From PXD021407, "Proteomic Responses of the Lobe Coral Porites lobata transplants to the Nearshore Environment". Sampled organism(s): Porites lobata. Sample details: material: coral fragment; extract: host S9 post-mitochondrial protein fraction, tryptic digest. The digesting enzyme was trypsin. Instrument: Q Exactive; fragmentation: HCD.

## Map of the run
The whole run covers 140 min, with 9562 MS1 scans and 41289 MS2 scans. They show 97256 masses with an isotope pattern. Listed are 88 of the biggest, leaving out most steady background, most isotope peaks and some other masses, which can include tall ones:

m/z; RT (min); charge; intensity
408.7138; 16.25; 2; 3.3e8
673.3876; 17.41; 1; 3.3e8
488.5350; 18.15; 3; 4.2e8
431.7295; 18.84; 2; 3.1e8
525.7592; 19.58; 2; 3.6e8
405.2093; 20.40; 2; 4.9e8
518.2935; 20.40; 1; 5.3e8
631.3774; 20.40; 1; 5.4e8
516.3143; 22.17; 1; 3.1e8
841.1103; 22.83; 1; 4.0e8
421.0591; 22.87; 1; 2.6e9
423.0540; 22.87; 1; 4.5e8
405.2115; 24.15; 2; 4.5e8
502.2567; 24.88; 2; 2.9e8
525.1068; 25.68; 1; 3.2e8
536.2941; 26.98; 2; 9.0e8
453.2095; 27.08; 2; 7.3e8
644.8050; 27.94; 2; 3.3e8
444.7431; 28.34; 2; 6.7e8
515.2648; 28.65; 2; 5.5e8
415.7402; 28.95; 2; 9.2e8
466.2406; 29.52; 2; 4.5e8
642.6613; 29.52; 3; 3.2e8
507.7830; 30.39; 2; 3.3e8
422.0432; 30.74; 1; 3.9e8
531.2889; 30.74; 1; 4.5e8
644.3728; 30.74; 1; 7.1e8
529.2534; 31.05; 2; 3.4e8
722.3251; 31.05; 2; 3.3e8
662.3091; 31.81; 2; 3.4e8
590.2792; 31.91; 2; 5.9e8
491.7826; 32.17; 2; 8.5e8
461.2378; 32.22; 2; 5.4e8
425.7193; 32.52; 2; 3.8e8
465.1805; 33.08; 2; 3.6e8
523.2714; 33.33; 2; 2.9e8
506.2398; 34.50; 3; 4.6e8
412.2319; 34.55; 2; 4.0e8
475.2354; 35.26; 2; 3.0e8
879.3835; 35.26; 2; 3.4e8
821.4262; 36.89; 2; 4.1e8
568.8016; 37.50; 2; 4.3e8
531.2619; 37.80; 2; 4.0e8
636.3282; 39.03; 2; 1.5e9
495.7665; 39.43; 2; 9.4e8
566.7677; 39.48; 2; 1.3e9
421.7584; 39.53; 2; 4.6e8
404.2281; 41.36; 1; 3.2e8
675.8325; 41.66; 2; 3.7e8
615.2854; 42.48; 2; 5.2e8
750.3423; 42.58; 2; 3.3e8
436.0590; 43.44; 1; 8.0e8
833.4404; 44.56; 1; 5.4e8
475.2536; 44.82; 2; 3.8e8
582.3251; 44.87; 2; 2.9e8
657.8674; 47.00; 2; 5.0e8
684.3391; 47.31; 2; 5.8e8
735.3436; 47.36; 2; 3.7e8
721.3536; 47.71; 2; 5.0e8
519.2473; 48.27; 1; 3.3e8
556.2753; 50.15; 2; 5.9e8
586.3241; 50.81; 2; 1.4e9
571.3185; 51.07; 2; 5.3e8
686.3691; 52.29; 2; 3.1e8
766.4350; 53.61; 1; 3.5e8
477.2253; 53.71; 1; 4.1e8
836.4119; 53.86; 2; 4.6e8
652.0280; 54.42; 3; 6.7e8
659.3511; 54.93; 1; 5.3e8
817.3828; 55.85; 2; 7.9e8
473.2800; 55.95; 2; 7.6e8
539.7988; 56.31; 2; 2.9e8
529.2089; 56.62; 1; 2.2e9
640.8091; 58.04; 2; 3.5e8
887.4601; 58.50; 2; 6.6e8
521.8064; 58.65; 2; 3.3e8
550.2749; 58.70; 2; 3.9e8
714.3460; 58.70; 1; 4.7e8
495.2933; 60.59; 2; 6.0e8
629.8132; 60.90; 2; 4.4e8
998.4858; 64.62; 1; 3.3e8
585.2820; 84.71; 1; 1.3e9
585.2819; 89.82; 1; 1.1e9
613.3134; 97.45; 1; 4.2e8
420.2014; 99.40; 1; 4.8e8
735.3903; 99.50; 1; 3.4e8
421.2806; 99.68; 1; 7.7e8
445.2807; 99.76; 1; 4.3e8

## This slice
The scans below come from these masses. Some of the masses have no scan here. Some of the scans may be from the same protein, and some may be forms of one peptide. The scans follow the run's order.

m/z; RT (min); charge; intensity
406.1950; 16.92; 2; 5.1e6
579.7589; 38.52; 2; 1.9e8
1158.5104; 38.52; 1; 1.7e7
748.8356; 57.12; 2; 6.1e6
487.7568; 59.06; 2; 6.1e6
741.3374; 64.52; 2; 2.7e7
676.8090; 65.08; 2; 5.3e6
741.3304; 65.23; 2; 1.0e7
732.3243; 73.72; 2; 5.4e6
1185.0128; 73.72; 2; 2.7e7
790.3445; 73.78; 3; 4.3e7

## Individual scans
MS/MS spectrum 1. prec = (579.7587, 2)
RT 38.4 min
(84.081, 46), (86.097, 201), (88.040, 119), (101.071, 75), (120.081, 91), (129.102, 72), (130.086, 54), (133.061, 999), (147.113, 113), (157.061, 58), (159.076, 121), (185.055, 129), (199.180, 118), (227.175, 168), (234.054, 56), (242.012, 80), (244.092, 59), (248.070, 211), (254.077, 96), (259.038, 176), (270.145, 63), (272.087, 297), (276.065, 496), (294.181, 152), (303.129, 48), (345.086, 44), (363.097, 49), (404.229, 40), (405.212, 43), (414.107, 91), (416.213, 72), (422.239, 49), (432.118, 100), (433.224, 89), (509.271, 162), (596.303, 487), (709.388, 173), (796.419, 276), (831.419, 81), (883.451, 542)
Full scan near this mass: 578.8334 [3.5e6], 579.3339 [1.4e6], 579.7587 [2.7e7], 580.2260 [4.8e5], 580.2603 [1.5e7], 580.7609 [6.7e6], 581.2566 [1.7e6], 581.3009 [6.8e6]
Fragment annotation: y1 (147.11) | y2 (294.18) | y3 (422.24) | y4 (509.27) | y5 (596.30) | y6 (709.39) | y7 (796.42) | y8 (883.45) | b2 (276.07) | b3 (363.10) | y1-H2O (129.10) | y1-NH3 (130.09) | y3-H2O (404.23) | y3-NH3 (405.21) | y8-H2O^2 (433.22) | b3-H2O (345.09) | b4-H2O (432.12) | a1 (88.04) | a2 (248.07) | internal-SSQ (303.13) | internal-ISSQ (416.21) | K-NH3 immonium (84.08) | L/I immonium (86.10) | Q immonium (101.07) | F immonium (120.08)
Possible sequences:
1) DC[Carbamidomethyl]SSISSQFK	99%
Source protein: Uncharacterized protein (PLOB_00033580, A0ABN8NZN7)

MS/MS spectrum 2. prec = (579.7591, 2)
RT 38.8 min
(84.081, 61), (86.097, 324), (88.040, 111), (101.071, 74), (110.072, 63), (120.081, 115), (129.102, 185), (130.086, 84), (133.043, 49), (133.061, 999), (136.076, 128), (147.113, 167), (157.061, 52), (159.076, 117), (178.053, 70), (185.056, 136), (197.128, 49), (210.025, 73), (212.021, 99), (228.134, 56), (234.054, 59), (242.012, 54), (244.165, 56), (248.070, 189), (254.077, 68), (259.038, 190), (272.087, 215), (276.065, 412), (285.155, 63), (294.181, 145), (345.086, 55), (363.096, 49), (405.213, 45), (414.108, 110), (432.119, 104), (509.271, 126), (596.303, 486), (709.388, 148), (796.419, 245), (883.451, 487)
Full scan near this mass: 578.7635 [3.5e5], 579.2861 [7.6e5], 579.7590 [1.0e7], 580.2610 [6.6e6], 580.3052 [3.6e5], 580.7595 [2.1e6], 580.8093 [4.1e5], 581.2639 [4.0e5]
The same precursor as scan 1 and at about the same time. The peaks in common include that scan's b3, y1, y2, y4, y5, y6, y7 and y8.
Fragment annotation: y1 (147.11) | y2 (294.18) | y4 (509.27) | y5 (596.30) | y6 (709.39) | y7 (796.42) | y8 (883.45) | b2 (276.07) | b3 (363.10) | y1-H2O (129.10) | y1-NH3 (130.09) | y3-NH3 (405.21) | b3-H2O (345.09) | b4-H2O (432.12) | a1 (88.04) | a2 (248.07) | K-NH3 immonium (84.08) | L/I immonium (86.10) | Q immonium (101.07) | F immonium (120.08) | C(cam) immonium (133.04)
Possible sequences:
1) DC[Carbamidomethyl]SSISSQFK	99%
Source protein: Uncharacterized protein (PLOB_00033580, A0ABN8NZN7)

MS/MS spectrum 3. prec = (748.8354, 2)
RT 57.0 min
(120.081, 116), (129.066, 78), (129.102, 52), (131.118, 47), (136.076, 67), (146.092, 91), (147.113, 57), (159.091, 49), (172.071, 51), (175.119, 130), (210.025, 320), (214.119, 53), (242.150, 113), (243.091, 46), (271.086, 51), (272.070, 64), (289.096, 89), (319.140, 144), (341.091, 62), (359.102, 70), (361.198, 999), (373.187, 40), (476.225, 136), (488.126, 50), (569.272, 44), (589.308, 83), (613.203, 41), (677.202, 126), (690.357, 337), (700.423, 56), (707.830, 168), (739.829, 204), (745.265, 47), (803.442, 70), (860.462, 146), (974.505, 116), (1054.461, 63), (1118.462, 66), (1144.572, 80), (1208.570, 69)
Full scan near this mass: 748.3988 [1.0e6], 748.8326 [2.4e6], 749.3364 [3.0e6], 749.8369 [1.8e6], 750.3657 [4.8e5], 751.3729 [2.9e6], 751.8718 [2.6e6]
Fragment annotation: y1 (175.12) | y2 (361.20) | y3 (476.23) | y4 (589.31) | y5 (690.36) | y6 (803.44) | y7 (860.46) | y8 (974.51) | y10 (1208.57) | b2 (289.10) | y10-CH4SO (1144.57) | b2-H2O (271.09) | b2-NH3 (272.07) | b3-NH3 (359.10) | b6-NH3 (677.20) | b10-H2O (1118.46) | p-H2O^2 (739.83) | internal-NG (172.07) | W immonium (159.09)
Possible sequences:
1) QC[Carbamidomethyl]SM[Oxidation]NGITLDWR	99%
Source protein: Uncharacterized protein (PLOB_00033580, A0ABN8NZN7)

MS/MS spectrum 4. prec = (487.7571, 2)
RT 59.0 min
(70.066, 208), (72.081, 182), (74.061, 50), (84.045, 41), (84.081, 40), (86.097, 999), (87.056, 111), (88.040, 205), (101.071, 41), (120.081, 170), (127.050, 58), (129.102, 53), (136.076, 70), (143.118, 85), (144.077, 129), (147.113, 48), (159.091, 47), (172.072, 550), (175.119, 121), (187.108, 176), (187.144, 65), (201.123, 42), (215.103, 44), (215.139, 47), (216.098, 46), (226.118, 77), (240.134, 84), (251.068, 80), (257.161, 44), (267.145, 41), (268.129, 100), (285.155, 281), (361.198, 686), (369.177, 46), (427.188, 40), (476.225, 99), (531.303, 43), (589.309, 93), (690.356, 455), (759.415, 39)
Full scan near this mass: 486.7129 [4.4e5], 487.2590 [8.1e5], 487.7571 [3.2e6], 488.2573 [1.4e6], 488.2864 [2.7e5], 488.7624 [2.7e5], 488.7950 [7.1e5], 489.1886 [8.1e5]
Compared with scan 3, the neutral mass is about 522.16 Da lighter. Shared peaks include scan 3's y1, y2, y3, y4 and y5.
Fragment annotation: y1 (175.12) | y2 (361.20) | y3 (476.23) | y4 (589.31) | y5 (690.36) | b2 (172.07) | b3 (285.16) | b3-H2O (267.15) | b3-NH3 (268.13) | b4-NH3 (369.18) | a1 (87.06) | a2 (144.08) | a3 (257.16) | internal-IT-CO (187.14) | internal-IT (215.14) | T immonium (74.06) | L/I immonium (86.10) | D immonium (88.04) | W immonium (159.09)
Possible sequences:
1) NGITLDWR	99%
Source protein: Uncharacterized protein (PLOB_00033580, A0ABN8NZN7)

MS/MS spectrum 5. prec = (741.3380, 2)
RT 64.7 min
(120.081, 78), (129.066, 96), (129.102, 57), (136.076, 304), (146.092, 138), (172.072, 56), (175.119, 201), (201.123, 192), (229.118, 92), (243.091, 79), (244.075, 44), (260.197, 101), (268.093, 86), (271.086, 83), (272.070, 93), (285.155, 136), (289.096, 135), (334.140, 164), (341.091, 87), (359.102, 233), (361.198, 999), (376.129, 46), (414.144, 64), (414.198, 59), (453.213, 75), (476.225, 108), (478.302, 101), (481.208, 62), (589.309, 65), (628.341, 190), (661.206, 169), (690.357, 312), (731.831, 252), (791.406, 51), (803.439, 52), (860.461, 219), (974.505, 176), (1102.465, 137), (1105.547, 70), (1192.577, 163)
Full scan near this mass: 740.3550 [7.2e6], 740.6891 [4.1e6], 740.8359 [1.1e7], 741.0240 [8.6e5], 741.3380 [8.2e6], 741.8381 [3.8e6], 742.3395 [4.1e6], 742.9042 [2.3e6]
Fragment annotation: y1 (175.12) | y2 (361.20) | y3 (476.23) | y4 (589.31) | y5 (690.36) | y6 (803.44) | y7 (860.46) | y8 (974.51) | y9 (1105.55) | y10 (1192.58) | b2 (289.10) | b3 (376.13) | b2-H2O (271.09) | b2-NH3 (272.07) | b3-NH3 (359.10) | b6-NH3 (661.21) | b10-H2O (1102.47) | p-H2O^2 (731.83) | internal-NG (172.07) | internal-LD-CO (201.12) | internal-LD (229.12) | internal-NGI (285.16)
Possible sequences:
1) QC[Carbamidomethyl]SMNGITLDWR with an M+1 precursor	99%
Source protein: Uncharacterized protein (PLOB_00033580, A0ABN8NZN7)

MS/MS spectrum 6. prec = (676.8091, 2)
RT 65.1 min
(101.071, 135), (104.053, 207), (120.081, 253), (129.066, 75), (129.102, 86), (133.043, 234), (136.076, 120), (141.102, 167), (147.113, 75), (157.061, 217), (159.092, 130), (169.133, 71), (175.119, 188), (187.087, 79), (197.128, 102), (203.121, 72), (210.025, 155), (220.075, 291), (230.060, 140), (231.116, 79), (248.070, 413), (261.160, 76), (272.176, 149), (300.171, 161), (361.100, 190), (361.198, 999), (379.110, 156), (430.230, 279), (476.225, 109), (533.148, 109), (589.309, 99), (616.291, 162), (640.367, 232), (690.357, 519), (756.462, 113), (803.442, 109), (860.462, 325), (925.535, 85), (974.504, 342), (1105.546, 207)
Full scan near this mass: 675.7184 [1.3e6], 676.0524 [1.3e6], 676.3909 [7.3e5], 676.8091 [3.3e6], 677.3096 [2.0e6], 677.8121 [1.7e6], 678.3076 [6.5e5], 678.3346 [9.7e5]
Against scan 4, this peptide measures about 378.10 Da heavier. Recurring here: scan 4's y1, y2, y3, y4 and y5.
Fragment annotation: y1 (175.12) | y2 (361.20) | y3 (476.23) | y4 (589.31) | y5 (690.36) | y6 (803.44) | y7 (860.46) | y8 (974.50) | y9 (1105.55) | b2 (248.07) | b3 (379.11) | b2-H2O (230.06) | b3-H2O (361.10) | b5-NH3 (533.15) | a1 (133.04) | a2 (220.08) | M immonium (104.05) | W immonium (159.09)
Possible sequences:
1) C[Carbamidomethyl]SMNGITLDWR	99%
Source protein: Uncharacterized protein (PLOB_00033580, A0ABN8NZN7)

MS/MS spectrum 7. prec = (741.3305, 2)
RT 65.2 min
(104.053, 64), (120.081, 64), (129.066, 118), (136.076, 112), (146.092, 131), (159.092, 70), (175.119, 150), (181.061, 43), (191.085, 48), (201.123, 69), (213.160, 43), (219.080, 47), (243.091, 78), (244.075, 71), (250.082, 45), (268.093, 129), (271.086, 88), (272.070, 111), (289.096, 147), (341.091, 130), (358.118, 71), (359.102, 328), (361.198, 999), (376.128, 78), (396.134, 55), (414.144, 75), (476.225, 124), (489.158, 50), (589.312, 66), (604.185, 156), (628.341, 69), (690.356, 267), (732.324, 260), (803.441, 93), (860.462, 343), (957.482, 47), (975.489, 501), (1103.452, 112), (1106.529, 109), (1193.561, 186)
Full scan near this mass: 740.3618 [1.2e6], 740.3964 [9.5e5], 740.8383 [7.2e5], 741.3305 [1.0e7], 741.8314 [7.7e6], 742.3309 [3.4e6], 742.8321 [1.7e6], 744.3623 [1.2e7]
Compared with scan 3, the neutral mass is about 15.01 Da lighter. Shared peaks include that scan's b2, y1, y2, y3, y4, y5, y6 and y7. Moved by the same mass: scan 3's y10 to 1193.56.
Fragment annotation: y1 (175.12) | y2 (361.20) | y3 (476.23) | y4 (589.31) | y5 (690.36) | y6 (803.44) | y7 (860.46) | y8 (975.49) | y9 (1106.53) | y10 (1193.56) | b2 (289.10) | b3 (376.13) | y8-H2O (957.48) | b2-H2O (271.09) | b2-NH3 (272.07) | b3-H2O (358.12) | b3-NH3 (359.10) | b4-H2O (489.16) | b5-H2O (604.19) | b10-H2O (1103.45) | p-H2O^2 (732.32) | internal-SM-CO (191.09) | internal-SM (219.08) | M immonium (104.05) | W immonium (159.09)
Possible sequences:
1) QC[Carbamidomethyl]SMN[Deamidated]GITLDWR	99%
Source protein: Uncharacterized protein (PLOB_00033580, A0ABN8NZN7)

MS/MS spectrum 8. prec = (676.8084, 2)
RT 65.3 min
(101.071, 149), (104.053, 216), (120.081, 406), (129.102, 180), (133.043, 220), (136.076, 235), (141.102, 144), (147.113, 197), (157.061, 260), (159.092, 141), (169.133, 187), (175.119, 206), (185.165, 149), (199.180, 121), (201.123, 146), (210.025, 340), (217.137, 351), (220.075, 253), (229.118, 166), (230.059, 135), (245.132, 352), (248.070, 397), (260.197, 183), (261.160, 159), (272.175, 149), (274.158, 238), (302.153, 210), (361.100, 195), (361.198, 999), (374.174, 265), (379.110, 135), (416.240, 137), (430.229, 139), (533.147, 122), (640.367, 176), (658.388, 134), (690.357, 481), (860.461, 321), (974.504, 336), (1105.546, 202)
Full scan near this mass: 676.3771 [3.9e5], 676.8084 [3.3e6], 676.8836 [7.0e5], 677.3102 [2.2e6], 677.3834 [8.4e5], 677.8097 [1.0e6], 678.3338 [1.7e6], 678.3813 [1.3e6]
The same precursor as scan 6 and at about the same time. Recurring here: that scan's b2, b3, y1, y2, y5, y7, y8 and y9.
Fragment annotation: y1 (175.12) | y2 (361.20) | y5 (690.36) | y7 (860.46) | y8 (974.50) | y9 (1105.55) | b2 (248.07) | b3 (379.11) | b2-H2O (230.06) | b3-H2O (361.10) | b5-NH3 (533.15) | a1 (133.04) | a2 (220.08) | internal-LD-CO (201.12) | internal-LD (229.12) | M immonium (104.05) | W immonium (159.09)
Possible sequences:
1) C[Carbamidomethyl]SMNGITLDWR	99%
Source protein: Uncharacterized protein (PLOB_00033580, A0ABN8NZN7)

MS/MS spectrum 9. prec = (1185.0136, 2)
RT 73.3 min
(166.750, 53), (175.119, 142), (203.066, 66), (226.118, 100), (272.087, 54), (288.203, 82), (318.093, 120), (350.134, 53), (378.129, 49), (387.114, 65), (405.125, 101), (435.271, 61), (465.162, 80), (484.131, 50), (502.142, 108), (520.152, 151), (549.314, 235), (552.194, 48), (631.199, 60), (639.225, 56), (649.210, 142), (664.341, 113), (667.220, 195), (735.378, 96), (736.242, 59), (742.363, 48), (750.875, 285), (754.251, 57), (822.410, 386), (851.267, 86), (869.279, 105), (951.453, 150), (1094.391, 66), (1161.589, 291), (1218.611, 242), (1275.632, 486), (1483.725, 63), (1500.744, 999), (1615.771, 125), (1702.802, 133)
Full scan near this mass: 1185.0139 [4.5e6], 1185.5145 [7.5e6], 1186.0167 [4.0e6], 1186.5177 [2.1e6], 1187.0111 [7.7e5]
Fragment annotation: y1 (175.12) | y2 (288.20) | y3 (435.27) | y4 (549.31) | y5 (664.34) | y6 (735.38) | y7 (822.41) | y8 (951.45) | y10 (1161.59) | y11 (1218.61) | y12 (1275.63) | y14 (1500.74) | y14^2 (750.88) | y15 (1615.77) | y16 (1702.80) | b2 (203.07) | b4 (405.13) | b5 (520.15) | b6 (667.22) | b7 (754.25) | b8 (869.28) | b10 (1094.39) | y14-NH3 (1483.73) | y14-NH3^2 (742.36) | b3-H2O (272.09) | b4-H2O (387.11) | b5-H2O (502.14) | b6-H2O (649.21) | b7-H2O (736.24) | b8-H2O (851.27) | a6 (639.23) | internal-PQ (226.12) | internal-SDD (318.09) | internal-DFS (350.13) | internal-DDF (378.13) | internal-SDDF (465.16)
Possible sequences:
1) DSSDDFSDPQGGPLESADNFLR	99%
Source protein: Uncharacterized protein (PLOB_00033580, A0ABN8NZN7)

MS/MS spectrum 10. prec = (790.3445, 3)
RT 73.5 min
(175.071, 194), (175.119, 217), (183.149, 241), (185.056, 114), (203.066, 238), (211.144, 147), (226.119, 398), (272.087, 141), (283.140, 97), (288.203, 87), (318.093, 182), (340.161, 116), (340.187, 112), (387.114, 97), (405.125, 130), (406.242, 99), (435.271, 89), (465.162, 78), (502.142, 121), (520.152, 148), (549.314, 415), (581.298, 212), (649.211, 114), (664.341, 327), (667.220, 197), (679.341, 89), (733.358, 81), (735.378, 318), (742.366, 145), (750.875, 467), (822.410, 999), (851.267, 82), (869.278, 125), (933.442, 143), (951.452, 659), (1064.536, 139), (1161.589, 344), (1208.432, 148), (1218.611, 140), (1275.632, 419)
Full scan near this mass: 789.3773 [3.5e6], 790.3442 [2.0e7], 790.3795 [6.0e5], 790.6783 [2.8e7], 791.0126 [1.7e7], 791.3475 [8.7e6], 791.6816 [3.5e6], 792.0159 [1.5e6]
The same neutral mass as scan 9, at another charge and at about the same time. Shared peaks include that scan's y5, y6, y7, y8, y10, y11, y12 and y14^2.
Fragment annotation: y1 (175.12) | y2 (288.20) | y3 (435.27) | y4 (549.31) | y5 (664.34) | y6 (735.38) | y7 (822.41) | y8 (951.45) | y9 (1064.54) | y10 (1161.59) | y10^2 (581.30) | y11 (1218.61) | y12 (1275.63) | y14^2 (750.88) | b2 (203.07) | b4 (405.13) | b5 (520.15) | b6 (667.22) | b8 (869.28) | b12 (1208.43) | y8-H2O (933.44) | y14-NH3^2 (742.37) | b2-H2O (185.06) | b3-H2O (272.09) | b4-H2O (387.11) | b5-H2O (502.14) | b6-H2O (649.21) | b8-H2O (851.27) | a2 (175.07) | internal-PL-CO (183.15) | internal-PL (211.14) | internal-PQ (226.12) | internal-PQG (283.14) | internal-SDD (318.09) | internal-PQGG (340.16) | internal-PLE (340.19) | internal-SDDF (465.16)
Possible sequences:
1) DSSDDFSDPQGGPLESADNFLR	99%
Source protein: Uncharacterized protein (PLOB_00033580, A0ABN8NZN7)

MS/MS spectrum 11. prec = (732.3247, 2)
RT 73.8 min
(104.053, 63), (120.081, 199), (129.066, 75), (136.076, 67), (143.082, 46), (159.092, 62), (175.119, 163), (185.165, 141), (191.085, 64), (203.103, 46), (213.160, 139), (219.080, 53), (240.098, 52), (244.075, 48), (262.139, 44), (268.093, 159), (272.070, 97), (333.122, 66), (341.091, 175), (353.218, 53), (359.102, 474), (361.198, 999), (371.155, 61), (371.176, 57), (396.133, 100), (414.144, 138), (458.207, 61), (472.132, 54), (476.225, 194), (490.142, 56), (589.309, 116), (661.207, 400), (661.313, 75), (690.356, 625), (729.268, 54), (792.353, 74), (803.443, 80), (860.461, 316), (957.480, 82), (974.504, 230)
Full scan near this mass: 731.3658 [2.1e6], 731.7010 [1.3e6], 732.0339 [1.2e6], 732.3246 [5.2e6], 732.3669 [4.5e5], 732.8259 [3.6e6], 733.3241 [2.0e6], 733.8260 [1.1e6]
Compared with scan 7, this peptide measures about 18.01 Da lighter. Shared peaks include scan 7's y1, y2, y3, y4, y5, y6 and y7.
Fragment annotation: y1 (175.12) | y2 (361.20) | y3 (476.23) | y4 (589.31) | y5 (690.36) | y6 (803.44) | y7 (860.46) | y8 (974.50) | b2 (272.07) | b3 (359.10) | b4 (490.14) | b6 (661.21) | y8-NH3 (957.48) | b3-H2O (341.09) | b4-H2O (472.13) | a2 (244.08) | internal-SM-CO (191.09) | internal-SM (219.08) | internal-SMN (333.12) | M immonium (104.05) | W immonium (159.09)
Possible sequences:
1) [Gln->pyro-Glu]-QC[Carbamidomethyl]SMNGITLDWR	99%
Source protein: Uncharacterized protein (PLOB_00033580, A0ABN8NZN7)

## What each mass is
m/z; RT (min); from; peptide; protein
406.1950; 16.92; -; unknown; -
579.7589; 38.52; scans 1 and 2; DC[Carbamidomethyl]SSISSQFK; Uncharacterized protein (A0ABN8NZN7)
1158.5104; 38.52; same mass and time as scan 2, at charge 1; DC[Carbamidomethyl]SSISSQFK; Uncharacterized protein (A0ABN8NZN7)
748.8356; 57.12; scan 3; QC[Carbamidomethyl]SM[Oxidation]NGITLDWR; Uncharacterized protein (A0ABN8NZN7)
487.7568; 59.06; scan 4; NGITLDWR; Uncharacterized protein (A0ABN8NZN7)
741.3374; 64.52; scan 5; QC[Carbamidomethyl]SMNGITLDWR with an M+1 precursor; Uncharacterized protein (A0ABN8NZN7)
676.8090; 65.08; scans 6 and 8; C[Carbamidomethyl]SMNGITLDWR; Uncharacterized protein (A0ABN8NZN7)
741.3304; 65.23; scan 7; QC[Carbamidomethyl]SMN[Deamidated]GITLDWR; Uncharacterized protein (A0ABN8NZN7)
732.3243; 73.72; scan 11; [Gln->pyro-Glu]-QC[Carbamidomethyl]SMNGITLDWR; Uncharacterized protein (A0ABN8NZN7)
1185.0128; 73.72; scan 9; DSSDDFSDPQGGPLESADNFLR; Uncharacterized protein (A0ABN8NZN7)
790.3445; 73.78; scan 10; DSSDDFSDPQGGPLESADNFLR; Uncharacterized protein (A0ABN8NZN7)

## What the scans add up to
- Scans 1, 2, 3, 4, 5, 6, 7, 8, 9, 10 and 11: 5 peptides of Uncharacterized protein (PLOB_00033580, A0ABN8NZN7). These scans cover residues 402-413, 543-552 and 665-686 of its 1965 residues.